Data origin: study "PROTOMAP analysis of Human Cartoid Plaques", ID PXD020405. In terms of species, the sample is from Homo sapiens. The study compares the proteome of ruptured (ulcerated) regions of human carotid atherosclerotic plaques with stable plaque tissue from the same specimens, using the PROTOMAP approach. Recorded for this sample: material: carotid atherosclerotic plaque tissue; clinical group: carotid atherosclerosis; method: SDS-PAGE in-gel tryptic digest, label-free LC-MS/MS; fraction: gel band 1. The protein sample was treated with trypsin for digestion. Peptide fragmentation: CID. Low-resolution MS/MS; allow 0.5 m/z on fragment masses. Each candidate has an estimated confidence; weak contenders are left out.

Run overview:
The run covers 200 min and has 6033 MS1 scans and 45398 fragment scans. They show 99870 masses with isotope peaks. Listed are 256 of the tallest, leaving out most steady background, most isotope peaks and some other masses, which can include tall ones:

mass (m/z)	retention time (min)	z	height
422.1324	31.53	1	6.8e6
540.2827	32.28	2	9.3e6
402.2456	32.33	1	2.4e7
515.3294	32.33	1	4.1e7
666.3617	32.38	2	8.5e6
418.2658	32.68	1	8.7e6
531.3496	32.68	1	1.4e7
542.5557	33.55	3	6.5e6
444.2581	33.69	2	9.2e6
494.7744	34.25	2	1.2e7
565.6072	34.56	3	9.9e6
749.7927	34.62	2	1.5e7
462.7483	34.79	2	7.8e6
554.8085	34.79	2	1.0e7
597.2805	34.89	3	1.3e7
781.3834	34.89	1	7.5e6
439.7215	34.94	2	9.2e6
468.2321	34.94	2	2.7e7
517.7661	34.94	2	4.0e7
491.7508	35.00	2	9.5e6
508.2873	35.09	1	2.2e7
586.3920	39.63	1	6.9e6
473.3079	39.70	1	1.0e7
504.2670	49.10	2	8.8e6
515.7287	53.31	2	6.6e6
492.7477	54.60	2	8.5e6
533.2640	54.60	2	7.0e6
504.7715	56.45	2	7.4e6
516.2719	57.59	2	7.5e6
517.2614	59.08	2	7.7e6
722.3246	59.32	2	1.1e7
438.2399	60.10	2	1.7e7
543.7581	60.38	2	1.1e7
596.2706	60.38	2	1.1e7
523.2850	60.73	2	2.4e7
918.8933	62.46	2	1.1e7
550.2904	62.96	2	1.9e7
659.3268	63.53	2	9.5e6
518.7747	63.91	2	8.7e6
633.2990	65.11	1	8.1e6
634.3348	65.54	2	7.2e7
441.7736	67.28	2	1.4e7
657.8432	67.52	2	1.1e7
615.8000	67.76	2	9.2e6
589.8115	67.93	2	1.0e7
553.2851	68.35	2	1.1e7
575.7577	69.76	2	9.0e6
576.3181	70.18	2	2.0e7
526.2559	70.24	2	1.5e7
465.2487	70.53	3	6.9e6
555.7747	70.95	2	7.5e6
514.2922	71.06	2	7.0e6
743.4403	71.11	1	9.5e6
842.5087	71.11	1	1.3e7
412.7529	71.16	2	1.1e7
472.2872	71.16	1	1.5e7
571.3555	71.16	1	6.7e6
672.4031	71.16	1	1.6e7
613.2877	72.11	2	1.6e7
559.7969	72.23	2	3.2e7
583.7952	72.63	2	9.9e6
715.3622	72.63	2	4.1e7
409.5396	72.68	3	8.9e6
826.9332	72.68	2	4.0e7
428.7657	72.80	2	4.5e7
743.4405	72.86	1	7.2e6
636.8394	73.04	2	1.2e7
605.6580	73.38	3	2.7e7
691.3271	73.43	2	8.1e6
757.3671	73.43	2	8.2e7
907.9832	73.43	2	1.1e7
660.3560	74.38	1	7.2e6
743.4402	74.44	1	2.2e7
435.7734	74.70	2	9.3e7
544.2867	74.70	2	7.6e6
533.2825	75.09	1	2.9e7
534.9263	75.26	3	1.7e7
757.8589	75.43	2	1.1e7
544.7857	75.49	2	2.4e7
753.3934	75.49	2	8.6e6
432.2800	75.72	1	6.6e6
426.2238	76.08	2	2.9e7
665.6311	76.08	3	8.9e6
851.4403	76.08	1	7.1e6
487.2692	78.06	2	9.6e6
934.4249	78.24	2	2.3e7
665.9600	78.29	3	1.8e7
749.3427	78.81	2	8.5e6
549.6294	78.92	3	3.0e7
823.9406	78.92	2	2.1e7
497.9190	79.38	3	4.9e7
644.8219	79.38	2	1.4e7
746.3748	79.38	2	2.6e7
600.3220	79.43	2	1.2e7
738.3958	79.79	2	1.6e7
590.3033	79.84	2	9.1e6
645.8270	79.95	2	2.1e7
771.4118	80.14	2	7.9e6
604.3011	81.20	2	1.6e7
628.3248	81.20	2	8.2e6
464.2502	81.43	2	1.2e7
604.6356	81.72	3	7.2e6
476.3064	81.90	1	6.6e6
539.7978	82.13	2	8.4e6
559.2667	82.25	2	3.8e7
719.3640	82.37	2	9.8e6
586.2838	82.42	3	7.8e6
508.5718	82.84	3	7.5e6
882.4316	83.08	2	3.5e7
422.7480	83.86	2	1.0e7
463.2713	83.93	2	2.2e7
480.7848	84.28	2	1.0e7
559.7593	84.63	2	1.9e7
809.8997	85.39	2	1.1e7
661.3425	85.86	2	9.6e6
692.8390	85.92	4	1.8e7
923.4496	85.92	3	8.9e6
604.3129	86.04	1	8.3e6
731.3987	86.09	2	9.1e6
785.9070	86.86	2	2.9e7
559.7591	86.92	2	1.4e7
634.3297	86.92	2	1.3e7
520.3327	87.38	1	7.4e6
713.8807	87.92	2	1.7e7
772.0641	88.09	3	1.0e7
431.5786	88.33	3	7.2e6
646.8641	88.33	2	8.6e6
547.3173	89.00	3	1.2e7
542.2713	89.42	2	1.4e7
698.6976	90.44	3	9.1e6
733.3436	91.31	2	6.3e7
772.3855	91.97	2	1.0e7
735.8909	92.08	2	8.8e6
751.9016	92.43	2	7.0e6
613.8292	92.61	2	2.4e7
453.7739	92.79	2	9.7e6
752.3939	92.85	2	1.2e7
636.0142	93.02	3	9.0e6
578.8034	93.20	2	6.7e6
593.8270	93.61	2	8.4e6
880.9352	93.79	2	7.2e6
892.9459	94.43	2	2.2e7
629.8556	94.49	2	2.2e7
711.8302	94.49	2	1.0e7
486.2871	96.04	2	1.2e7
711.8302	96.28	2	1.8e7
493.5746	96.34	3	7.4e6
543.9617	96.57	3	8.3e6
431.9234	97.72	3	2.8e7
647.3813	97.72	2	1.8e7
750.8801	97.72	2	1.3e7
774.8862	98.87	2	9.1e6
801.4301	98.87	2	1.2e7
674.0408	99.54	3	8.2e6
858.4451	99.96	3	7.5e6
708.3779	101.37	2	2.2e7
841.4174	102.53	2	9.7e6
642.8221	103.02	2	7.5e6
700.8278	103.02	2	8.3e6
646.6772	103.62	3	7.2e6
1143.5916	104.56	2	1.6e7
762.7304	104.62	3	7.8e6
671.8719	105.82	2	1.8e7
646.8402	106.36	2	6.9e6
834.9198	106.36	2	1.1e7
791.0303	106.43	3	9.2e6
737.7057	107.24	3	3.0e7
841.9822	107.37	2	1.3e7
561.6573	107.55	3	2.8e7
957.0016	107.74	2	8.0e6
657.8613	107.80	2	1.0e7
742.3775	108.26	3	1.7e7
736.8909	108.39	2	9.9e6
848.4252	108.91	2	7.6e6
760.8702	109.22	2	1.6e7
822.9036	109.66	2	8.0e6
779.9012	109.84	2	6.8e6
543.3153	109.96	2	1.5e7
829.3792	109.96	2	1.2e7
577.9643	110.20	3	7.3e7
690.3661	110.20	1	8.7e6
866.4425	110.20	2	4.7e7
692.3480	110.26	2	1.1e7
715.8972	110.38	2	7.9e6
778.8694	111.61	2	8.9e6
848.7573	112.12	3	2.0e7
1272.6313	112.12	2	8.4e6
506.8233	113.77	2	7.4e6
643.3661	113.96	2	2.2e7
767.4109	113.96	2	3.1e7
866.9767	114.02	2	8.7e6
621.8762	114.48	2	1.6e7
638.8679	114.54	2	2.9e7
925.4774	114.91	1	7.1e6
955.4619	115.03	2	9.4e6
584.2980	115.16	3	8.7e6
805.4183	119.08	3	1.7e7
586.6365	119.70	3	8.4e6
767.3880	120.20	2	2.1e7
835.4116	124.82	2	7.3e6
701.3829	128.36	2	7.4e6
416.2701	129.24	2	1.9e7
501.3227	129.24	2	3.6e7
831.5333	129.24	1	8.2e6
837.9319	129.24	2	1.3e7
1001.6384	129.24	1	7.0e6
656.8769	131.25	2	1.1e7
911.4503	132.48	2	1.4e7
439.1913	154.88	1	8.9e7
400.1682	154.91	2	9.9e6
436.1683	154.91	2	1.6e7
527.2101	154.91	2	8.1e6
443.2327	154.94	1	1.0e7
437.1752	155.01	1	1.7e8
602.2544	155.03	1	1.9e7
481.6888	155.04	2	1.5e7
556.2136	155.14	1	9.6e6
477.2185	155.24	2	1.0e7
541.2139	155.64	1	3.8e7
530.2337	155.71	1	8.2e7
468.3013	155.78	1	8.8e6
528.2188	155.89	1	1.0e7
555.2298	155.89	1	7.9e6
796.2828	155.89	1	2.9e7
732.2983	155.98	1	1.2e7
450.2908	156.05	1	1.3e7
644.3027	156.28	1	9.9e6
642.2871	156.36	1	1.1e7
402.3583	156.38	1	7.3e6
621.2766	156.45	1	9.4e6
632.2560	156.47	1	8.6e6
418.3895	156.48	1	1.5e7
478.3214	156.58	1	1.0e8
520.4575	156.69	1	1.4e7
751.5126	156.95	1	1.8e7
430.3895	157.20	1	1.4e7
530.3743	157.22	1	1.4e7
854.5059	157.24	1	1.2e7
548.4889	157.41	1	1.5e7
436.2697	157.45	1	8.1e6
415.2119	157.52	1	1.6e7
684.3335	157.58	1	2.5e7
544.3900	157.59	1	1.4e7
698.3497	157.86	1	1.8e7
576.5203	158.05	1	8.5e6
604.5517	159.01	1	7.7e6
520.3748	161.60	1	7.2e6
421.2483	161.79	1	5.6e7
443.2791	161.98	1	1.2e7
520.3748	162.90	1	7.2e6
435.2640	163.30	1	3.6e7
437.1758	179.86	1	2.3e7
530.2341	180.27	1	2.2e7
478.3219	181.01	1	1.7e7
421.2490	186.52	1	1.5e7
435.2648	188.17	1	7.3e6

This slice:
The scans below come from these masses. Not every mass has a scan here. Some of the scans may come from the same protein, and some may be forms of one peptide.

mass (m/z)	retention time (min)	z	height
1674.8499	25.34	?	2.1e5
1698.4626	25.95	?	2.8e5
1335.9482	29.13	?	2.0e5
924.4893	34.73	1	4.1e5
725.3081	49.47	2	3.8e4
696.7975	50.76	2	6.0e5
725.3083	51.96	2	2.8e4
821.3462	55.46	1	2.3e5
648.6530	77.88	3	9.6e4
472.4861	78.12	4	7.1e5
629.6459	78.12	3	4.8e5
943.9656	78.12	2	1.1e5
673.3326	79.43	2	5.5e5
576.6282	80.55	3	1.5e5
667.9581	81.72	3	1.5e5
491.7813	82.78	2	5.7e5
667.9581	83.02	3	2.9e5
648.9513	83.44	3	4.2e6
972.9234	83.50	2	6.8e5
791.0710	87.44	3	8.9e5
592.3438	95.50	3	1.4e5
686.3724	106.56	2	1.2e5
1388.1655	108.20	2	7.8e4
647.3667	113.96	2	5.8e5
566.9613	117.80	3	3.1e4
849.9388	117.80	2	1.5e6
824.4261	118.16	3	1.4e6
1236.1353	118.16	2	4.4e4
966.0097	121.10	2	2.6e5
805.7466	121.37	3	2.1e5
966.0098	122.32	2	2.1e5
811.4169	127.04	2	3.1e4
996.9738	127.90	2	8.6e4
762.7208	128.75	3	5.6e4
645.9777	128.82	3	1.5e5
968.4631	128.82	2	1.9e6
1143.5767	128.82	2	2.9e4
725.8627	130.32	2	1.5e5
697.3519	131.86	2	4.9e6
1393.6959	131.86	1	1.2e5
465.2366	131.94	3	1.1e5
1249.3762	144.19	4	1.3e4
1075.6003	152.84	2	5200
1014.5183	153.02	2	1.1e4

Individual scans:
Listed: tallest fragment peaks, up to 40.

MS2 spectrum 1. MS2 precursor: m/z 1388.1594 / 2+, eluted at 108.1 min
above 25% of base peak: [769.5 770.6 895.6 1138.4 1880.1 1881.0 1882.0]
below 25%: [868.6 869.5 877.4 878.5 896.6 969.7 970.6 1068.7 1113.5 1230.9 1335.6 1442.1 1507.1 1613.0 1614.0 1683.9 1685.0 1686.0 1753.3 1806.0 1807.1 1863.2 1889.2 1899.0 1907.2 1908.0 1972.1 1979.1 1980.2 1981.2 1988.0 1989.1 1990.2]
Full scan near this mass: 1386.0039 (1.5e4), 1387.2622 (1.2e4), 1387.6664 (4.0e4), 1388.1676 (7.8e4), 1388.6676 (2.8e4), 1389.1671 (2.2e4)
Possible peptides:
* DAQGQPQAVPVAGDEN(deam)EVTVPGLDPDR | low
* DAQGQPQAVPVAGDENEVTVPGLDPDR with an M+1 precursor | very low
The extra dalton could be deamidation or an isotope peak.
From: Tenascin-X (TNXB, P22105), if the peptide is right
Ions assigned under the best match: 769.5 -> y7 | 770.6 -> y7 iso1 | 868.6 -> y8 | 869.5 -> y8 iso1 | 878.5 -> b9-NH3 | 895.6 -> b9 | 896.6 -> b9 iso1 | 969.7 -> y9 | 970.6 -> y9 iso1 | 1068.7 -> y10 | 1138.4 -> y22^2 | 1881.0 -> y18 | 1882.0 -> y18 iso1 | 1908.0 -> b19 | 1979.1 -> a20 | 1989.1 -> b20-H2O

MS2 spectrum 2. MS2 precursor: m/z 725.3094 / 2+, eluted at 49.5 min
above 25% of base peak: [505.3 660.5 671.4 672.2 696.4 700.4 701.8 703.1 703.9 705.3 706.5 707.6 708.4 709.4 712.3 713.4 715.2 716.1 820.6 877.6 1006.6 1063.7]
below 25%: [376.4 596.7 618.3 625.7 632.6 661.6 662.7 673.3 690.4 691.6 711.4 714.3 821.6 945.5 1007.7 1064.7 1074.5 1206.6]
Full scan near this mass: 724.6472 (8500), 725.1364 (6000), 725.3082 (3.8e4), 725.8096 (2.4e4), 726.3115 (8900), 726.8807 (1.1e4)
Possible peptides:
* ADAEGESD(cam)LENSR | low
* ADAEGE(cam)SDLENSR | very low
* ADAE(cam)GESDLENSR | very low
The fragments leave the site open.
From: Talin-1 (TLN1, Q9Y490)
Ions assigned under the best match: 376.4 -> y3 | 505.3 -> y4 | 632.6 -> y11^2 | 660.5 -> b7 | 661.6 -> b7 iso1 | 877.6 -> y7 | 945.5 -> b9 | 1006.6 -> y8 | 1007.7 -> y8 iso1 | 1063.7 -> y9 | 1064.7 -> y9 iso1 | 1074.5 -> b10

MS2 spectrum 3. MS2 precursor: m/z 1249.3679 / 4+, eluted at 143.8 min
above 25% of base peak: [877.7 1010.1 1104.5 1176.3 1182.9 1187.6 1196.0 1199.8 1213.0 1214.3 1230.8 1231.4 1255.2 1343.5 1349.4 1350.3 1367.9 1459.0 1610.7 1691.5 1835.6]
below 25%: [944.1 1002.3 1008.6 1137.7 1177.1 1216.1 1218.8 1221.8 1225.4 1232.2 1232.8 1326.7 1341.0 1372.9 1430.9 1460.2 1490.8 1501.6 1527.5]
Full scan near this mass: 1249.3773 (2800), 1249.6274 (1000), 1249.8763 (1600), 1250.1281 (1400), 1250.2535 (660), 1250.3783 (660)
Possible peptides:
* STIVSIFKSSPLM(ox)GC(cam)FLFGLPLGVISIMC(cam)YGIYTADTDGGYIEER | very low
Ions assigned: 1214.3 -> y21^2 | 1225.4 -> y11 | 1326.7 -> y12

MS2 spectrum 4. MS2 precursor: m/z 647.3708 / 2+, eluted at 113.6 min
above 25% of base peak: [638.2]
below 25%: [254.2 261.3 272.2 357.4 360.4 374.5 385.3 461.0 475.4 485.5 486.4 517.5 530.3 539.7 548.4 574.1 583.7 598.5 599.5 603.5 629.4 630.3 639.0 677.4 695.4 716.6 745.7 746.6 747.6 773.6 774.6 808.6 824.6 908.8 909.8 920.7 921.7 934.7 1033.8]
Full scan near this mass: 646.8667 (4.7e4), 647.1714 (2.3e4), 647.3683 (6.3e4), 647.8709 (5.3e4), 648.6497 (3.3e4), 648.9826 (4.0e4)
Possible peptides:
* FLLFGIQDGKR | high
From: Tenascin-X (TNXB, P22105)
Ions assigned: 261.3 -> b2 | 360.4 -> y3 | 374.5 -> b3 | 461.0 -> y8^2 | 475.4 -> y4 | 517.5 -> y9^2 | 574.1 -> y10^2 | 603.5 -> y5 | 638.2 -> precursor-H2O^2 | 716.6 -> y6 | 773.6 -> y7 | 774.6 -> y7 iso1 | 920.7 -> y8 | 921.7 -> y8 iso1 | 934.7 -> b8 | 1033.8 -> y9

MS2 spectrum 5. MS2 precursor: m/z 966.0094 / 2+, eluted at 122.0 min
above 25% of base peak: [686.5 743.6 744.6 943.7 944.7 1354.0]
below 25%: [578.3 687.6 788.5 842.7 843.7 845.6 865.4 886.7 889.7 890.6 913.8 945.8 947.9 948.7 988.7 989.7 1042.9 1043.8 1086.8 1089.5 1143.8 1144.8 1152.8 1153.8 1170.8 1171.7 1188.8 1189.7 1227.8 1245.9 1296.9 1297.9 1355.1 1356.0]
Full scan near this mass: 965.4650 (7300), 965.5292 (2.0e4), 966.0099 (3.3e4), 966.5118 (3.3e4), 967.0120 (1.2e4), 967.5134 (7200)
Possible peptides:
* LFDSDPITVTVPVE(cam)VSR | very low
From: Clusterin (CLU, P10909), if the peptide is right
Ions assigned: 578.3 -> b5 | 743.6 -> y6 | 744.6 -> y6 iso1 | 788.5 -> b7 | 842.7 -> y7 | 843.7 -> y7 iso1 | 889.7 -> b8 | 890.6 -> b8 iso1 | 943.7 -> y8 | 944.7 -> y8 iso1 | 988.7 -> b9 | 989.7 -> b9 iso1 | 1042.9 -> y9 | 1043.8 -> y9 iso1 | 1089.5 -> b10 | 1143.8 -> y10 | 1144.8 -> y10 iso1 | 1170.8 -> b11-H2O | 1171.7 -> b11-H2O iso1 | 1188.8 -> b11 | 1189.7 -> b11 iso1 | 1354.0 -> y12 | 1355.1 -> y12 iso1

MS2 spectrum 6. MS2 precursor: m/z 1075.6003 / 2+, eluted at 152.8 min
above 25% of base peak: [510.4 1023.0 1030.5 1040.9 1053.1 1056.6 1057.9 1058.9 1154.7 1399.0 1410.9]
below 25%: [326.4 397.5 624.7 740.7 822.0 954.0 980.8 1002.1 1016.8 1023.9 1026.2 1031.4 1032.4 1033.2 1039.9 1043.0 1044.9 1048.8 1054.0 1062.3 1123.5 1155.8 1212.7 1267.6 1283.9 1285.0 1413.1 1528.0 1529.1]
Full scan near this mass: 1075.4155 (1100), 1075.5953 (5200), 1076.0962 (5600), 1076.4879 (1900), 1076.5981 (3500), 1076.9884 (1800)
Possible peptides:
* (fo)-LLAALLEDEGGSGRPLLQAAK | high
From: Talin-1 (TLN1, Q9Y490)
Ions assigned: 326.4 -> b3 | 397.5 -> b4 | 510.4 -> b5 | 740.7 -> y7 | 954.0 -> y9 | 1040.9 -> y10 | 1154.7 -> y12 | 1155.8 -> y12 iso1 | 1283.9 -> y13 | 1285.0 -> y13 iso1 | 1399.0 -> y14 | 1410.9 -> b14 | 1528.0 -> y15

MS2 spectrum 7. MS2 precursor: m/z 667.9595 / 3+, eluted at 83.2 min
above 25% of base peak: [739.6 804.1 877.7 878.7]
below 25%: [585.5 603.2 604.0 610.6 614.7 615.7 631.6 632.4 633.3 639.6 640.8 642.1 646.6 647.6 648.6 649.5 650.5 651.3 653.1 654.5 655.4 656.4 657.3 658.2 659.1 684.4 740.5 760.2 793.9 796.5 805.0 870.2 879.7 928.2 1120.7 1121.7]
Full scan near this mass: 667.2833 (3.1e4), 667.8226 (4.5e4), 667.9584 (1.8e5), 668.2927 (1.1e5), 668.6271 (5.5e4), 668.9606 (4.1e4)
Possible peptides:
* FTFEEAAKEC(cam)E(cam)NQDAR | very low
* FTFEEAAKE(cam)C(cam)ENQDAR | very low
* FTFEE(cam)AAKEC(cam)ENQDAR | very low
The fragments leave the site open.
From: Versican core protein (VCAN, P13611), if the peptide is right
Ions assigned under the best match: 603.2 -> y5 | 604.0 -> y9^2 | 639.6 -> y10^2 | 739.6 -> y12^2 | 796.5 -> b7 | 804.1 -> y13^2 | 877.7 -> y14^2 | 928.2 -> y15^2

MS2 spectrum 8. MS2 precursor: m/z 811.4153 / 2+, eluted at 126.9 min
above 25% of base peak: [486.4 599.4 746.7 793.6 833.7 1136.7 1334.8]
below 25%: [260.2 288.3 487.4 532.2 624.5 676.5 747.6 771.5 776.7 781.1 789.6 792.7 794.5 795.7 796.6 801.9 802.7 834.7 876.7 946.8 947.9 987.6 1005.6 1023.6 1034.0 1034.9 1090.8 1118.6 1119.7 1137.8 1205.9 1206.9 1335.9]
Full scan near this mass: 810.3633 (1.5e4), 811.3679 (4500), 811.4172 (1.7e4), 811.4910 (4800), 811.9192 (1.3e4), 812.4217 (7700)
Possible peptides:
* (fo)-M(ox)IENGSLSFLPTLR | moderate
From: Biglycan (BGN, P21810), if the peptide is right
Ions assigned: 288.3 -> y2 | 486.4 -> y4 | 487.4 -> y4 iso1 | 599.4 -> y5 | 676.5 -> b6 | 746.7 -> y6 | 771.5 -> b7-H2O | 789.6 -> b7 | 802.7 -> precursor-H2O^2 | 833.7 -> y7 | 834.7 -> y7 iso1 | 876.7 -> b8 | 946.8 -> y8 | 947.9 -> y8 iso1 | 1005.6 -> b9-H2O | 1023.6 -> b9 | 1090.8 -> y10 | 1118.6 -> b10-H2O | 1136.7 -> b10 | 1137.8 -> b10 iso1 | 1334.8 -> b12 | 1335.9 -> b12 iso1

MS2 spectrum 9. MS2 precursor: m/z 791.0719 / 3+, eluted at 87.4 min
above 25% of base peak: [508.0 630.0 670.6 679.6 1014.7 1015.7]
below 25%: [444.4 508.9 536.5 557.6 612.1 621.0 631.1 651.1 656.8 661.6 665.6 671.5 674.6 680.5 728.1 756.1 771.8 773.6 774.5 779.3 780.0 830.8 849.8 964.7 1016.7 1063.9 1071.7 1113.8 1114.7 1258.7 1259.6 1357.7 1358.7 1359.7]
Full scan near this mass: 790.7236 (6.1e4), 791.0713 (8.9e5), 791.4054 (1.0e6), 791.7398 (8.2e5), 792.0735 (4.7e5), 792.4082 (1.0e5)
Possible peptides:
* VTTVASHTSD(cam)SDVPSGVTEVVVK | very low
* VTTVASHTSDSD(cam)VPSGVTEVVVK | very low
* VTTVASH(cam)TSDSDVPSGVTEVVVK | very low
The fragments leave the site open.
From: Clusterin (CLU, P10909), if the peptide is right
Ions assigned under the best match: 444.4 -> y4 | 508.0 -> y10^2 | 557.6 -> y11^2 | 621.0 -> b12-H2O^2 | 630.0 -> b12^2 | 670.6 -> b13-H2O^2 | 674.6 -> y6 | 679.6 -> b13^2 | 728.1 -> b14^2 | 773.6 -> y7 | 830.8 -> y8 | 849.8 -> b17^2 | 964.7 -> b19^2 | 1014.7 -> y10 | 1015.7 -> y10 iso1 | 1063.9 -> b21^2 | 1113.8 -> y11 | 1114.7 -> y11 iso1 | 1258.7 -> b12 | 1259.6 -> b12 iso1 | 1357.7 -> b13 | 1358.7 -> b13 iso1

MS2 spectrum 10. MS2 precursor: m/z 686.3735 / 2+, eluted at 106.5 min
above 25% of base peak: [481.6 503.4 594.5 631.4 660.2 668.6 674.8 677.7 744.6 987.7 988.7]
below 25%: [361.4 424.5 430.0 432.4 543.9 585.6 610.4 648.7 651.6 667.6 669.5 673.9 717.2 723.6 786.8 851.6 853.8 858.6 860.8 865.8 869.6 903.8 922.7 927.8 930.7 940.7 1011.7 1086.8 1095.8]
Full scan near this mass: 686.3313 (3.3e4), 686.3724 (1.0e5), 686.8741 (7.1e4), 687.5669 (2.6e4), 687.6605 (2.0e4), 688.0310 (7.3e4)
Possible peptides:
* LATVGE(cam)LQAAWR | high
From: Versican core protein (VCAN, P13611)
Ions assigned: 361.4 -> y2 | 424.5 -> b5-H2O | 432.4 -> y3 | 503.4 -> y4 | 543.9 -> y9^2 | 594.5 -> y10^2 | 610.4 -> b6-H2O | 631.4 -> y5 | 677.7 -> precursor-H2O^2 | 723.6 -> b7-H2O | 744.6 -> y6 | 851.6 -> b8-H2O | 869.6 -> b8 | 922.7 -> b9-H2O | 930.7 -> y7 | 940.7 -> b9 | 987.7 -> y8 | 988.7 -> y8 iso1 | 1011.7 -> b10 | 1086.8 -> y9

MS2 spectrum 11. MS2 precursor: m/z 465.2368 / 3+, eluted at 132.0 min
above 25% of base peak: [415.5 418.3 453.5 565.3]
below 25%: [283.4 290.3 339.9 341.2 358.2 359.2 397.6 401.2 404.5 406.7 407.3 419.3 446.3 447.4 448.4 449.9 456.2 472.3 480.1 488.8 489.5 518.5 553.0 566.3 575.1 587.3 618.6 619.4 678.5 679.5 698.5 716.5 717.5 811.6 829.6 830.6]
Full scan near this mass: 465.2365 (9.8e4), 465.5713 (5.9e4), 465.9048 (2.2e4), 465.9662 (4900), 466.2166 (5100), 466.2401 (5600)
Possible peptides:
* ASSIIDELFQDR | very high
From: Clusterin (CLU, P10909)
Ions assigned: 283.4 -> y4^2 | 290.3 -> y2 | 339.9 -> y5^2 | 341.2 -> b4-H2O | 359.2 -> b4 | 401.2 -> y3-NH3 | 404.5 -> y6^2 | 415.5 -> b8^2 | 418.3 -> y3 | 419.3 -> y3 iso1 | 472.3 -> b5 | 488.8 -> b9^2 | 518.5 -> y8^2 | 553.0 -> b10^2 | 565.3 -> y4 | 566.3 -> y4 iso1 | 575.1 -> y9^2 | 587.3 -> b6 | 618.6 -> y10^2 | 678.5 -> y5 | 716.5 -> b7 | 717.5 -> b7 iso1 | 829.6 -> b8 | 830.6 -> b8 iso1

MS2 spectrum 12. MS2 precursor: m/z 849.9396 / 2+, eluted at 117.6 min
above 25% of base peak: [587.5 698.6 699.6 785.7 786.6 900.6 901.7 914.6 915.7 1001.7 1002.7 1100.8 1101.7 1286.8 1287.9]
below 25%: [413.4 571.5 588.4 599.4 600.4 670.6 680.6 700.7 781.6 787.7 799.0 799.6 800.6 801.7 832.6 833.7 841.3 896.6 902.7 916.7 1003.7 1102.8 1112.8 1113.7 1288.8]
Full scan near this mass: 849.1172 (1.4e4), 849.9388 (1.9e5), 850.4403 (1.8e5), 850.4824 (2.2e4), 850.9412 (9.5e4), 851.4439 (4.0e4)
Possible peptides:
* LGELWVTDPTPDSLR | very high
From: Tenascin-X (TNXB, P22105)
Ions assigned: 413.4 -> b4 | 571.5 -> a5 | 587.5 -> y5 | 588.4 -> y5 iso1 | 599.4 -> b5 | 600.4 -> b5 iso1 | 670.6 -> a6 | 680.6 -> b6-H2O | 698.6 -> b6 | 699.6 -> b6 iso1 | 781.6 -> b7-H2O | 785.7 -> y7 | 786.6 -> y7 iso1 | 799.6 -> b7 | 800.6 -> b7 iso1 | 841.3 -> precursor-H2O^2 | 896.6 -> b8-H2O | 900.6 -> y8 | 901.7 -> y8 iso1 | 914.6 -> b8 | 915.7 -> b8 iso1 | 1001.7 -> y9 | 1002.7 -> y9 iso1 | 1100.8 -> y10 | 1101.7 -> y10 iso1 | 1112.8 -> b10 | 1113.7 -> b10 iso1 | 1286.8 -> y11 | 1287.9 -> y11 iso1

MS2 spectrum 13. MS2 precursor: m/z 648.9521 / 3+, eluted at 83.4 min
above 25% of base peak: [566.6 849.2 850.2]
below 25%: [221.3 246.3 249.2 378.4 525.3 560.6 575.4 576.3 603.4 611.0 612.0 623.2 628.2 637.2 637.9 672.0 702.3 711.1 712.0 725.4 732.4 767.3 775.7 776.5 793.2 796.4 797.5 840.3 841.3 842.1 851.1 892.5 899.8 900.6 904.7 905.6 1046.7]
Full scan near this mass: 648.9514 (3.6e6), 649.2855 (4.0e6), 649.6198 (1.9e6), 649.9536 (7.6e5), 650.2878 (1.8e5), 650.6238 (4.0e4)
Possible peptides:
* FTFEEAAKEC(cam)ENQDAR | very high
From: Versican core protein (VCAN, P13611)
Ions assigned: 221.3 -> a2 | 246.3 -> y2 | 249.2 -> b2 | 525.3 -> b4 | 566.6 -> y14^3 or y9-H2O^2 | 575.4 -> y9^2 | 603.4 -> y5 | 611.0 -> y10^2 | 672.0 -> b11^2 | 711.1 -> y12^2 | 725.4 -> b6 | 732.4 -> y6 | 775.7 -> y13^2 | 793.2 -> b13^2 | 796.4 -> b7 | 797.5 -> b7 iso1 | 842.1 -> b14-NH3^2 | 849.2 -> y14^2 | 892.5 -> y7

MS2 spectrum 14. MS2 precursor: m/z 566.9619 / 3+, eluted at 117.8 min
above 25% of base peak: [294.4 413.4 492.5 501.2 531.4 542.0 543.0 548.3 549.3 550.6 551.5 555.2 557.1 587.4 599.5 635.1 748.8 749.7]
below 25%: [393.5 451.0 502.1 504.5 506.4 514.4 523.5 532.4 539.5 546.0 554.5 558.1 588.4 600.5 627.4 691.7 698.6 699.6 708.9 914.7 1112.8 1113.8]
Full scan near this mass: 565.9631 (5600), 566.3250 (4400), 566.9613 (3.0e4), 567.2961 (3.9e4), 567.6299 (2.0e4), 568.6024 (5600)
The same neutral mass as scan 12, at another charge and at about the same time. Shared peaks include scan 12's b4, b5, b6, b8, b10 and y5.
Possible peptides:
* LGELWVTDPTPDSLR | high
From: Tenascin-X (TNXB, P22105)
Ions assigned: 294.4 -> y5^2 | 393.5 -> y7^2 | 413.4 -> b4 | 451.0 -> y8^2 | 501.2 -> y9^2 | 506.4 -> b9^2 | 557.1 -> b10^2 | 587.4 -> y5 | 588.4 -> y5 iso1 | 599.5 -> b5 | 600.5 -> b5 iso1 | 691.7 -> y12-H2O^2 | 698.6 -> b6 | 699.6 -> b6 iso1 | 914.7 -> b8 | 1112.8 -> b10 | 1113.8 -> b10 iso1

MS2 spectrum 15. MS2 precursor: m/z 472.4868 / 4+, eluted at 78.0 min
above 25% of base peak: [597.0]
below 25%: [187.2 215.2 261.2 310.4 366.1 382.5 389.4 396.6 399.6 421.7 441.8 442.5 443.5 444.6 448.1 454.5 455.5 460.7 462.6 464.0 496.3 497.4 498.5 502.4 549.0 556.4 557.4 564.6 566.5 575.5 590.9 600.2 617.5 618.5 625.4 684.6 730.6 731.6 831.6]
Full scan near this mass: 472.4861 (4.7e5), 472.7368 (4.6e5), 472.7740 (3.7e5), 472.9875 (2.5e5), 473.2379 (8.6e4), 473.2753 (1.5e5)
Possible peptides:
* VPGHEDGVTISGLEPDHK | very high
From: Tenascin-X (TNXB, P22105)
Ions assigned: 496.3 -> y4 | 497.4 -> y4 iso1 | 498.5 -> y9^2 | 549.0 -> y10^2 | 564.6 -> y16^3 | 597.0 -> y17^3 | 625.4 -> y5

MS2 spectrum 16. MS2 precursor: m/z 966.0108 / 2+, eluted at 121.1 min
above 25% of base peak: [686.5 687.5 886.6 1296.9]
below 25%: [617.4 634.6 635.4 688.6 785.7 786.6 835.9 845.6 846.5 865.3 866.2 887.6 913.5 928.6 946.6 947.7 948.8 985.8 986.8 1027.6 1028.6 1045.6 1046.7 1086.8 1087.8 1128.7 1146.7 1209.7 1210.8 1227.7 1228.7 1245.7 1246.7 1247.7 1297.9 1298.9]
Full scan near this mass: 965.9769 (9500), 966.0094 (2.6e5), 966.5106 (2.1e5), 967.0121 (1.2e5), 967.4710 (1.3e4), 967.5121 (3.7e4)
Possible peptides:
* LFDSD(cam)PITVTVPVEVSR | very low
* LFD(cam)SDPITVTVPVEVSR | very low
The fragments leave the site open.
From: Clusterin (CLU, P10909), if the peptide is right
Ions assigned under the best match: 617.4 -> b5-H2O | 635.4 -> b5 | 686.5 -> y6 | 687.5 -> y6 iso1 | 785.7 -> y7 | 786.6 -> y7 iso1 | 845.6 -> b7 | 846.5 -> b7 iso1 | 886.6 -> y8 | 887.6 -> y8 iso1 | 928.6 -> b8-H2O | 946.6 -> b8 | 985.8 -> y9 | 986.8 -> y9 iso1 | 1027.6 -> b9-H2O | 1045.6 -> b9 | 1046.7 -> b9 iso1 | 1086.8 -> y10 | 1087.8 -> y10 iso1 | 1128.7 -> b10-H2O | 1146.7 -> b10 | 1227.7 -> b11-H2O | 1228.7 -> b11-H2O iso1 | 1245.7 -> b11 | 1246.7 -> b11 iso1 | 1296.9 -> y12 | 1297.9 -> y12 iso1

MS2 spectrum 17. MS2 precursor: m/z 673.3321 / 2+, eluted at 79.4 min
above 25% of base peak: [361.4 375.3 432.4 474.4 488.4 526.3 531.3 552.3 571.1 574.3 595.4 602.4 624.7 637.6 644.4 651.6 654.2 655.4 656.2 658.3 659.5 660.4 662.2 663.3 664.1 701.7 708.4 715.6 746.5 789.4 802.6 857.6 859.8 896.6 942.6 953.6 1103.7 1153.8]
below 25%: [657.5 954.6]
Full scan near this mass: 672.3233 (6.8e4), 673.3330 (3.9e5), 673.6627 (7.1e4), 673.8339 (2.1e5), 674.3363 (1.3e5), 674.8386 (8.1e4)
Possible peptides:
* ELD(cam)ESLQVAER | very low
* ELDE(cam)SLQVAER | very low
The fragments leave the site open.
From: Clusterin (CLU, P10909), if the peptide is right
Ions assigned under the best match: 375.3 -> y3 | 474.4 -> y4 | 526.3 -> b4-H2O | 552.3 -> y9^2 | 602.4 -> y5 | 715.6 -> y6 | 802.6 -> y7 | 1103.7 -> y9 | 1153.8 -> b10-H2O

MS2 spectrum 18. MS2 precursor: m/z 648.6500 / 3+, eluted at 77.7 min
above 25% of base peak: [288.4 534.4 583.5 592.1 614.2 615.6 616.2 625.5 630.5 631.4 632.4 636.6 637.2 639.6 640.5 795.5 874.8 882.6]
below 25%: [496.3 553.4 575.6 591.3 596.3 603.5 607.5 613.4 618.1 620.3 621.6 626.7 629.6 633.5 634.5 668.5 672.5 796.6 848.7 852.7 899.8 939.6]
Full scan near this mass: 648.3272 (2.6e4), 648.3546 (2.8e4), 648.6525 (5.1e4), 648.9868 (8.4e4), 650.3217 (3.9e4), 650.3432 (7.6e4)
Possible peptides:
* VPGHED(cam)GVTISGLEPDHK | very low
* VPGHE(cam)DGVTISGLEPDHK | very low
* VPGH(cam)EDGVTISGLEPDHK | very low
The fragments leave the site open.
From: Tenascin-X (TNXB, P22105), if the peptide is right
Ions assigned under the best match: 496.3 -> y4 | 575.6 -> b11^2 | 618.1 -> y12-H2O^2 | 625.5 -> y5 | 795.5 -> y7 | 796.6 -> y7 iso1 | 848.7 -> b8 | 874.8 -> y16^2 | 882.6 -> y8 | 899.8 -> b17^2

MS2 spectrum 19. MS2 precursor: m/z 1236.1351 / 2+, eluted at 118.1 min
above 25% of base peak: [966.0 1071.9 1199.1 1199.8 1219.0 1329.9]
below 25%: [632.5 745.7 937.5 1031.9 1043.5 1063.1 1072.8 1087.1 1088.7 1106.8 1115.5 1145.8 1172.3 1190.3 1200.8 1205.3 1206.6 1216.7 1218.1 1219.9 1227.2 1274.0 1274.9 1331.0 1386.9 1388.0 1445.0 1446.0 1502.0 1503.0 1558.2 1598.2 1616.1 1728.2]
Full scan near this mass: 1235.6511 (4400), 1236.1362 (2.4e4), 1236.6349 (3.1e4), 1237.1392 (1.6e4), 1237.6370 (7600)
Possible peptides:
* EISPDTTLLD(cam)LQNNDISELRK | low
* EISPDTTLLDLQNND(cam)ISELRK | very low
The fragments leave the site open.
From: Biglycan (BGN, P21810), if the peptide is right
Ions assigned under the best match: 632.5 -> y5 | 745.7 -> y6 | 966.0 -> y16^2 | 1071.9 -> y18^2 | 1088.7 -> y9 | 1115.5 -> y19^2 | 1199.8 -> y10-NH3 | 1200.8 -> y10-NH3 iso1 | 1216.7 -> y10 | 1227.2 -> precursor-H2O^2 | 1329.9 -> y11 | 1331.0 -> y11 iso1 | 1502.0 -> y12 | 1503.0 -> y12 iso1 | 1598.2 -> y13-NH3 | 1728.2 -> y14

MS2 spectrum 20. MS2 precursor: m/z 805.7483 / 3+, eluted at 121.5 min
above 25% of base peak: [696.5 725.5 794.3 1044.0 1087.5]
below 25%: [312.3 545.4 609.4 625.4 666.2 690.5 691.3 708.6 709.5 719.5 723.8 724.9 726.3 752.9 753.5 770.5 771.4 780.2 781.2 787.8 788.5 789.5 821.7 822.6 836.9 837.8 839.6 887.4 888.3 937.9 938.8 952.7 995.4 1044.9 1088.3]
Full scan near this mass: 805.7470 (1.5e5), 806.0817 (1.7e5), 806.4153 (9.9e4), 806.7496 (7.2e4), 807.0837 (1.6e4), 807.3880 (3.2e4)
Possible peptides:
* EISPDTTLLDLQNN(deam)DISELRK | very low
* EISPDTTLLDLQN(deam)NDISELRK | very low
* EISPDTTLLDLQ(deam)NNDISELRK | very low
The fragments leave the site open.
From: Biglycan (BGN, P21810)
Ions assigned under the best match: 312.3 -> b3-H2O | 609.4 -> y10^2 | 666.2 -> y11^2 | 696.5 -> y18^3 | 723.8 -> y12^2 | 725.5 -> y19^3 | 780.2 -> y13^2 | 836.9 -> y14^2 | 887.4 -> y15^2 | 937.9 -> y16^2 | 1044.0 -> y18^2 | 1087.5 -> y19^2

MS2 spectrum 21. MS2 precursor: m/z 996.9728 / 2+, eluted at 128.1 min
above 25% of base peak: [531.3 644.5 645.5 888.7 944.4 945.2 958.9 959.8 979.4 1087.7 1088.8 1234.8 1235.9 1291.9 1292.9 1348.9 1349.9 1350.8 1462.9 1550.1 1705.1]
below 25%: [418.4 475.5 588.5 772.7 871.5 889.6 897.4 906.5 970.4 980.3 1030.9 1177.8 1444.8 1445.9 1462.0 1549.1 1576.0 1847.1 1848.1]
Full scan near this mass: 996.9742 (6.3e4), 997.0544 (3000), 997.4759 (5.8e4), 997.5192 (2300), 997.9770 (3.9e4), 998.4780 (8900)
Possible peptides:
* EADESLNFEE(cam)QILEAAK | moderate
* EADESLNFE(cam)EQILEAAK | very low
The fragments leave the site open.
From: Talin-1 (TLN1, Q9Y490)
Ions assigned under the best match: 418.4 -> y4 | 531.3 -> y5 | 644.5 -> y6 | 772.7 -> y7 | 897.4 -> y15^2 | 906.5 -> b8 | 958.9 -> y8 | 959.8 -> y8 iso1 | 1087.7 -> y9 | 1088.8 -> y9 iso1 | 1234.8 -> y10 | 1235.9 -> y10 iso1 | 1348.9 -> y11 | 1349.9 -> y11 iso1 | 1444.8 -> b12-H2O | 1462.0 -> y12 | 1462.9 -> b12 | 1549.1 -> y13 | 1576.0 -> b13 | 1705.1 -> b14 | 1847.1 -> b16 | 1848.1 -> b16 iso1

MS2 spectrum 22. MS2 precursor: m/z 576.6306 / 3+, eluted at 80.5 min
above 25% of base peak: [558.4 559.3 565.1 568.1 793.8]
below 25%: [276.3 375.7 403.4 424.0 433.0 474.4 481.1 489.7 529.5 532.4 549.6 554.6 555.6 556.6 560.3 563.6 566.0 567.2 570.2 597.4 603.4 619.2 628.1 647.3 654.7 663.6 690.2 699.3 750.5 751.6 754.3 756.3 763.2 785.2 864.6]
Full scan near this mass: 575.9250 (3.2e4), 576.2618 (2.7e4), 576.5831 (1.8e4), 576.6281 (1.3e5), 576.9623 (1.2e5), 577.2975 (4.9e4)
Possible peptides: no confident match

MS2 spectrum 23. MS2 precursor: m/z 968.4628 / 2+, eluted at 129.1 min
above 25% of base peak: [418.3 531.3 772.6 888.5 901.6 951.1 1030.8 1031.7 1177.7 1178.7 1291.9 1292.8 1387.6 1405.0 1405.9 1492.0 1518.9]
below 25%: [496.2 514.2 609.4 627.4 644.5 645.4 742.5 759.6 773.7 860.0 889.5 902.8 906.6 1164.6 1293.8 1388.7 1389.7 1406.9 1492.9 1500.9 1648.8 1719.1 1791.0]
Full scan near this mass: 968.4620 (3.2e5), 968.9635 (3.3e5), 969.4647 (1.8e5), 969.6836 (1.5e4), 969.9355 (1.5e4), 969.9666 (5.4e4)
Possible peptides:
* EADESLNFEEQILEAAK | very high
From: Talin-1 (TLN1, Q9Y490)
Ions assigned: 418.3 -> y4 | 514.2 -> b5-H2O | 531.3 -> y5 | 627.4 -> b6-H2O | 644.5 -> y6 | 645.4 -> b6 | 742.5 -> b7-NH3 | 759.6 -> b7 | 772.6 -> y7 | 773.7 -> y7 iso1 | 888.5 -> b8-H2O | 889.5 -> b8-H2O iso1 | 901.6 -> y8 | 902.8 -> y8 iso1 | 906.6 -> b8 | 1030.8 -> y9 | 1031.7 -> y9 iso1 | 1164.6 -> b10 | 1177.7 -> y10 | 1178.7 -> y10 iso1 | 1291.9 -> y11 | 1387.6 -> b12-H2O | 1388.7 -> b12-H2O iso1 | 1405.0 -> y12 | 1405.9 -> b12 | 1406.9 -> b12 iso1 | 1492.0 -> y13 | 1492.9 -> y13 iso1 | 1500.9 -> b13-H2O | 1518.9 -> b13 | 1719.1 -> b15

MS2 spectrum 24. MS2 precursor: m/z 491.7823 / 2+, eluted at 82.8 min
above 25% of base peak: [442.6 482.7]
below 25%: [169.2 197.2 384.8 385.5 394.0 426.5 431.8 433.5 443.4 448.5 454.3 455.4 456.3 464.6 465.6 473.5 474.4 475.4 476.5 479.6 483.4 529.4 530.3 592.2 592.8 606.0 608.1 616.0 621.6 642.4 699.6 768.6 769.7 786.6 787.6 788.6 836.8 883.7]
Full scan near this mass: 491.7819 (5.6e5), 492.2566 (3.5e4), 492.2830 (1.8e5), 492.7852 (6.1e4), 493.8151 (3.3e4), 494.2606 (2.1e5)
Possible peptides:
* VPSGLPD(cam)LK | moderate
From: Biglycan (BGN, P21810), if the peptide is right
Ions assigned: 169.2 -> a2 | 197.2 -> b2 | 394.0 -> y7^2 | 442.6 -> y8^2 | 454.3 -> b5 | 455.4 -> b5 iso1 | 482.7 -> precursor-H2O^2 | 529.4 -> y4 | 530.3 -> y4 iso1 | 642.4 -> y5 | 699.6 -> y6 | 768.6 -> y7-H2O | 769.7 -> y7-H2O iso1 | 786.6 -> y7 | 787.6 -> y7 iso1

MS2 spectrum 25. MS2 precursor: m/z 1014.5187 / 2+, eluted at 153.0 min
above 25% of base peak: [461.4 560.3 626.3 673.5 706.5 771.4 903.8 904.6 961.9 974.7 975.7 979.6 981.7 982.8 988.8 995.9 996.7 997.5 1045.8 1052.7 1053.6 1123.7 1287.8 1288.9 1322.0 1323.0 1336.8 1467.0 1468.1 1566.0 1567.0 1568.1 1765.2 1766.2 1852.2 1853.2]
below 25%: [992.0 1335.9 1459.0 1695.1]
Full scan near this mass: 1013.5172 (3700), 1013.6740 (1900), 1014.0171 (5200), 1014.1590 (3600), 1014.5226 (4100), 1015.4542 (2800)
Possible peptides:
* LNEAAAGLN(deam)QAATELVQASR | very low
* LNEAAAGLNQ(deam)AATELVQASR | very low
* LNEAAAGLNQAATELVQASR with an M+1 precursor | very low
* LN(deam)EAAAGLNQAATELVQASR | very low
From: Talin-1 (TLN1, Q9Y490)
Ions assigned under the best match: 461.4 -> y4 | 560.3 -> y5 | 673.5 -> y6 | 903.8 -> y8 | 904.6 -> y8 iso1 | 974.7 -> y9 | 1045.8 -> y10 | 1288.9 -> y12 | 1459.0 -> y14

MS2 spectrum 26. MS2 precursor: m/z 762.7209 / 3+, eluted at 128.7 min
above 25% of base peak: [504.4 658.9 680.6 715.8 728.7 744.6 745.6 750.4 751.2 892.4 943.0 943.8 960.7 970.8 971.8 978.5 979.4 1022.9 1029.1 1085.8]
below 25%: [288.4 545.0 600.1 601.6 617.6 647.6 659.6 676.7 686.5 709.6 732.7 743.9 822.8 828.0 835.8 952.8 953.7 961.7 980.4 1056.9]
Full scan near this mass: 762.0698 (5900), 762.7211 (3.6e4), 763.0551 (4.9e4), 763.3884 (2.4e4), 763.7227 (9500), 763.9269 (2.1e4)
Possible peptides:
* EISPDTTLLDLQNNDISELR | very high
From: Biglycan (BGN, P21810)
Ions assigned: 288.4 -> y2 | 504.4 -> y4 | 545.0 -> y9^2 | 600.1 -> b11^2 | 601.6 -> y10^2 | 617.6 -> y5 | 658.9 -> y11^2 | 715.8 -> y12^2 | 732.7 -> y6 | 744.6 -> b7 | 822.8 -> y14^2 | 835.8 -> b15^2 | 892.4 -> b16^2 | 952.8 -> b9-H2O | 960.7 -> y8 | 961.7 -> y8 iso1 | 970.8 -> b9 | 971.8 -> b9 iso1 | 979.4 -> y17^2 | 1022.9 -> y18^2 | 1056.9 -> b19^2 | 1085.8 -> b10

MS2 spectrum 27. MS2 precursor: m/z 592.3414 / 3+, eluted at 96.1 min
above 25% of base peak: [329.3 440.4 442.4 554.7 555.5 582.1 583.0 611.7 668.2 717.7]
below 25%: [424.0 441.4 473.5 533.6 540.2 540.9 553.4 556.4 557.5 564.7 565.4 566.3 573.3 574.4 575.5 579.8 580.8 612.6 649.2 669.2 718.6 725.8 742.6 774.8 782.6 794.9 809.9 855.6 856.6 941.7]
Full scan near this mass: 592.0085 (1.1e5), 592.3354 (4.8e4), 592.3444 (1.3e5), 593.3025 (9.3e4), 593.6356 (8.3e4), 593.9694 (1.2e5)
Possible peptides:
* GVALHRPDVYLLPPAR with an M+1 precursor | moderate
From: Immunoglobulin heavy constant mu (IGHM, P01871) (or a close relative), if the peptide is right
Ions assigned: 424.0 -> b8^2 | 440.4 -> y4 | 441.4 -> y4 iso1 | 473.5 -> b9^2 | 540.2 -> y14^3 | 553.4 -> y5 | 554.7 -> b10^2 | 573.3 -> y15^3 | 611.7 -> b11^2 | 649.2 -> y11^2 | 668.2 -> b12^2 | 717.7 -> y12^2 | 809.9 -> y14^2

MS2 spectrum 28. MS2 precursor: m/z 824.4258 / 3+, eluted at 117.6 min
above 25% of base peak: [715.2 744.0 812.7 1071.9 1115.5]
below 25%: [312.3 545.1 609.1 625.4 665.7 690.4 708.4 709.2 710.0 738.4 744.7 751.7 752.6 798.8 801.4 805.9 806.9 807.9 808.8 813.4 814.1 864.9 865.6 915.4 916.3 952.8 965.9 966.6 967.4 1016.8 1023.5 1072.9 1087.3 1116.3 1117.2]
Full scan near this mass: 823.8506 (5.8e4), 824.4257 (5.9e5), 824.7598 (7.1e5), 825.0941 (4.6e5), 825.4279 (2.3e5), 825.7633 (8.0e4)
Relative to scan 26, this peptide measures about 185.11 Da heavier. Moved by the same mass, divided by the ion's charge: scan 26's y11^2 to 751.7 (y12^2 here), y14^2 to 915.4 (y15^2 here), y17^2 to 1071.9 (y18^2 here), y18^2 to 1115.5 (y19^2 here).
Possible peptides:
* EISPDTTLLD(cam)LQNNDISELRK | moderate
* EISPDTTLLDLQNND(cam)ISELRK | very low
The fragments leave the site open.
From: Biglycan (BGN, P21810), if the peptide is right
Ions assigned under the best match: 545.1 -> y4 | 609.1 -> y10^2 | 665.7 -> y11^2 | 744.0 -> b7 | 751.7 -> y12^2 | 798.8 -> y13-H2O^2 | 806.9 -> b14^2 | 864.9 -> y14^2 | 915.4 -> y15^2 | 965.9 -> y16^2 | 1071.9 -> y18^2 | 1115.5 -> y19^2

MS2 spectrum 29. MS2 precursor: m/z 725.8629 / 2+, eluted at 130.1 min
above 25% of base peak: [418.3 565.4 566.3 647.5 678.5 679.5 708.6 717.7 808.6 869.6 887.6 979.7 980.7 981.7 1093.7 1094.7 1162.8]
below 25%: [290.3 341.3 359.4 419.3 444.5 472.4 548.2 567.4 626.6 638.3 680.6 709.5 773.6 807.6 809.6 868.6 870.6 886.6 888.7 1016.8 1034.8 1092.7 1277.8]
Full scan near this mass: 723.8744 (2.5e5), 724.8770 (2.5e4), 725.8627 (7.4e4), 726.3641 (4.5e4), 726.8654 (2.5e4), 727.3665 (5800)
Compared with scan 11, the neutral mass is about 57.02 Da heavier. The peaks in common include that scan's b4, b5, y2, y3, y4 and y5. Moved by the same mass: scan 11's b7 to 773.6, b8 to 886.6.
Possible peptides:
* ASSIID(cam)ELFQDR | moderate
From: Clusterin (CLU, P10909), if the peptide is right
Ions assigned: 290.3 -> y2 | 341.3 -> b4-H2O | 359.4 -> b4 | 418.3 -> y3 | 444.5 -> a5 | 472.4 -> b5 | 565.4 -> y4 | 678.5 -> y5 | 773.6 -> b7 | 807.6 -> y6 | 868.6 -> b8-H2O | 886.6 -> b8 | 979.7 -> y7 | 1092.7 -> y8

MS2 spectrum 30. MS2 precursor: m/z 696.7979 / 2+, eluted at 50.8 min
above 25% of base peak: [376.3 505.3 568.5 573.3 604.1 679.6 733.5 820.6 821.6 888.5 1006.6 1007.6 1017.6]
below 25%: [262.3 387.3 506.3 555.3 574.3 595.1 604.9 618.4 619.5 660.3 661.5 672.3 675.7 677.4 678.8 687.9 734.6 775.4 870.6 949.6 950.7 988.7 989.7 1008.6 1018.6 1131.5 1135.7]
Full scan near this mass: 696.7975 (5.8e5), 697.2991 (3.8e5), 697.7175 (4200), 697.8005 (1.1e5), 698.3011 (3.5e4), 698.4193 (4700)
Possible peptides:
* ADAEGESDLENSR | very high
From: Talin-1 (TLN1, Q9Y490)
Ions assigned: 262.3 -> y2 | 376.3 -> y3 | 387.3 -> b4 | 505.3 -> y4 | 506.3 -> y4 iso1 | 555.3 -> b6-H2O | 568.5 -> y10^2 | 573.3 -> b6 | 574.3 -> b6 iso1 | 595.1 -> y11-H2O^2 | 604.1 -> y11^2 | 618.4 -> y5 | 619.5 -> y5 iso1 | 660.3 -> b7 | 687.9 -> precursor-H2O^2 | 733.5 -> y6 | 734.6 -> y6 iso1 | 775.4 -> b8 | 820.6 -> y7 | 821.6 -> y7 iso1 | 888.5 -> b9 | 949.6 -> y8 | 950.7 -> y8 iso1 | 1006.6 -> y9 | 1007.6 -> y9 iso1 | 1017.6 -> b10 | 1018.6 -> b10 iso1 | 1131.5 -> b11 | 1135.7 -> y10

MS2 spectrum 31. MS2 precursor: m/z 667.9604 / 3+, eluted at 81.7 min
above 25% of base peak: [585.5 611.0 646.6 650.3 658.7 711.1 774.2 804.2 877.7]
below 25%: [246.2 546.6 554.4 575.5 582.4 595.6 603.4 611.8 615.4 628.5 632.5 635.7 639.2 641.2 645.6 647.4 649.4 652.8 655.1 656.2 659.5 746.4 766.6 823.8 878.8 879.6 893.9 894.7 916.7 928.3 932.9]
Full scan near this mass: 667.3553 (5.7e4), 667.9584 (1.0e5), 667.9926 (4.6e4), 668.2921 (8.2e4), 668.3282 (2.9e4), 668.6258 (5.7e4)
Compared with scan 13, this peptide measures about 57.02 Da heavier. Recurring here: that scan's y2, y5, y9^2 and y10^2. Moved by the same mass, divided by the ion's charge: that scan's b4 to 582.4, y13^2 to 804.2, y14^2 to 877.7.
Possible peptides:
* FTFE(cam)EAAKEC(cam)ENQDAR | low
* FTFEE(cam)AAKEC(cam)ENQDAR | very low
The fragments leave the site open.
From: Versican core protein (VCAN, P13611)
Ions assigned under the best match: 246.2 -> y2 | 575.5 -> y9^2 | 582.4 -> b4 | 585.5 -> y14^3 | 603.4 -> y5 | 611.0 -> y10^2 | 635.7 -> b10^2 | 646.6 -> y11^2 | 711.1 -> y12^2 or b5 | 804.2 -> y13^2 | 877.7 -> y14^2 | 928.3 -> y15^2

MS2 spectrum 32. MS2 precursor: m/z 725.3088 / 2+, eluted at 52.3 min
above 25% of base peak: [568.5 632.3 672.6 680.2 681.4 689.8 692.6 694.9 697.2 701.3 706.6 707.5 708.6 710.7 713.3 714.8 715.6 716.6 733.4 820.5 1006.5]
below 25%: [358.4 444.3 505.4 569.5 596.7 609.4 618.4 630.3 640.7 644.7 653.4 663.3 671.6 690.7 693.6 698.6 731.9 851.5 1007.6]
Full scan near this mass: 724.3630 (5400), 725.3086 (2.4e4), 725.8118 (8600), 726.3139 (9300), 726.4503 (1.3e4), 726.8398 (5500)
Against scan 30, this peptide measures about 57.02 Da heavier. Shared peaks include that scan's y4, y5, y6, y7 and y9. Moved by the same mass, divided by the ion's charge: that scan's b4 to 444.3, b6 to 630.3, y10^2 to 596.7, y11^2 to 632.3.
Possible peptides:
* ADAE(cam)GESDLENSR | low
* ADAEGE(cam)SDLENSR | very low
The fragments leave the site open.
From: Talin-1 (TLN1, Q9Y490), if the peptide is right
Ions assigned under the best match: 358.4 -> y6-H2O^2 or y3-H2O | 444.3 -> b4 | 505.4 -> y4 | 596.7 -> y10^2 | 618.4 -> y5 | 630.3 -> b6 | 632.3 -> y11^2 | 689.8 -> y12^2 | 716.6 -> precursor-H2O^2 | 733.4 -> y6 | 820.5 -> y7 | 1006.5 -> y9 | 1007.6 -> y9 iso1

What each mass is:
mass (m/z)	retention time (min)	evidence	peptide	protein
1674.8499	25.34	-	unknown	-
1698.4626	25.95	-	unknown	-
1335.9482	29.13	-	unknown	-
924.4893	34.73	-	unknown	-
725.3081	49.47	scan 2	ADAEGESD(cam)LENSR (site uncertain)	TLN1
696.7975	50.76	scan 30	ADAEGESDLENSR	TLN1
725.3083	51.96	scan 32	ADAE(cam)GESDLENSR (uncertain)	TLN1, if the peptide is right
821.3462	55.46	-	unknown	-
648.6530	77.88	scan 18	VPGHED(cam)GVTISGLEPDHK (only a guess)	TNXB, if the peptide is right
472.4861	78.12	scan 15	VPGHEDGVTISGLEPDHK	TNXB
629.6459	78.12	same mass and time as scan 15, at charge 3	VPGHEDGVTISGLEPDHK	TNXB
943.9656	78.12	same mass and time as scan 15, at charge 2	VPGHEDGVTISGLEPDHK	TNXB
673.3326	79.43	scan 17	ELD(cam)ESLQVAER (only a guess)	CLU, if the peptide is right
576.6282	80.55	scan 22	unknown	-
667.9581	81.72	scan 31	FTFE(cam)EAAKEC(cam)ENQDAR (site uncertain)	VCAN
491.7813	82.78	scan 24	VPSGLPD(cam)LK (uncertain)	BGN, if the peptide is right
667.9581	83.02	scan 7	FTFEEAAKEC(cam)E(cam)NQDAR (only a guess)	VCAN, if the peptide is right
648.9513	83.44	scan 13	FTFEEAAKEC(cam)ENQDAR	VCAN
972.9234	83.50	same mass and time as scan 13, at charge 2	FTFEEAAKEC(cam)ENQDAR	VCAN
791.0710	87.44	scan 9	VTTVASHTSD(cam)SDVPSGVTEVVVK (only a guess)	CLU, if the peptide is right
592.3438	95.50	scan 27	GVALHRPDVYLLPPAR with an M+1 precursor (uncertain)	IGHM (or a close relative), if the peptide is right
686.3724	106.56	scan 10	LATVGE(cam)LQAAWR	VCAN
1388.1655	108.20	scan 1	DAQGQPQAVPVAGDEN(deam)EVTVPGLDPDR (uncertain)	TNXB, if the peptide is right
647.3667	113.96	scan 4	FLLFGIQDGKR	TNXB
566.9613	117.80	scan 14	LGELWVTDPTPDSLR	TNXB
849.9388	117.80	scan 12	LGELWVTDPTPDSLR	TNXB
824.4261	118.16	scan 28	EISPDTTLLD(cam)LQNNDISELRK (uncertain)	BGN, if the peptide is right
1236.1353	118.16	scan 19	EISPDTTLLD(cam)LQNNDISELRK (uncertain)	BGN, if the peptide is right
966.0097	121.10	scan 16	LFDSD(cam)PITVTVPVEVSR (only a guess)	CLU, if the peptide is right
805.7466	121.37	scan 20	EISPDTTLLDLQNN(deam)DISELRK (site uncertain)	BGN
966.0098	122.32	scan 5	LFDSDPITVTVPVE(cam)VSR (only a guess)	CLU, if the peptide is right
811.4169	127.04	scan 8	(fo)-M(ox)IENGSLSFLPTLR (uncertain)	BGN, if the peptide is right
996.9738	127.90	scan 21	EADESLNFEE(cam)QILEAAK (site uncertain)	TLN1
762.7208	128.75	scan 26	EISPDTTLLDLQNNDISELR	BGN
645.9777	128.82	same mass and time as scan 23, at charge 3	EADESLNFEEQILEAAK	TLN1
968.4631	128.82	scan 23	EADESLNFEEQILEAAK	TLN1
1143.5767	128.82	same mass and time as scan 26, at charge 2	EISPDTTLLDLQNNDISELR	BGN
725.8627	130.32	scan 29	ASSIID(cam)ELFQDR (uncertain)	CLU, if the peptide is right
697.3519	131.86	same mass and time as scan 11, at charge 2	ASSIIDELFQDR	CLU
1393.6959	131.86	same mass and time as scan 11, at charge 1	ASSIIDELFQDR	CLU
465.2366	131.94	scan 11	ASSIIDELFQDR	CLU
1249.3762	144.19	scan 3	STIVSIFKSSPLM(ox)GC(cam)FLFGLPLGVISIMC(cam)YGIYTADTDGGYIEER (only a guess)	-
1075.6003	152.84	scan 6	(fo)-LLAALLEDEGGSGRPLLQAAK	TLN1
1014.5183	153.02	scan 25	LNEAAAGLN(deam)QAATELVQASR (modification uncertain)	TLN1

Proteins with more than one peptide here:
- Scans 2, 6, 21, 23, 25 and 30: 4 peptides of Talin-1 (TLN1, Q9Y490). These scans cover residues 593-613, 842-854, 1242-1261 and 2334-2350 of its 2541 residues. Scan 32 may belong here too.
- Scans 4, 12, 14 and 15: 3 peptides of Tenascin-X (TNXB, P22105). These scans cover residues 1643-1653, 1677-1691 and 2240-2257 of its 4244 residues. Scans 1 and 18 may belong here too.
- Scans 10, 13 and 31: 2 peptides of Versican core protein (VCAN, P13611). These scans cover residues 261-288 of its 3396 residues. Scan 7 may belong here too.
- Scans 20 and 26: 2 peptides of Biglycan (BGN, P21810). These scans cover residues 87-107 of its 368 residues. Scans 8, 19, 24 and 28 may belong here too.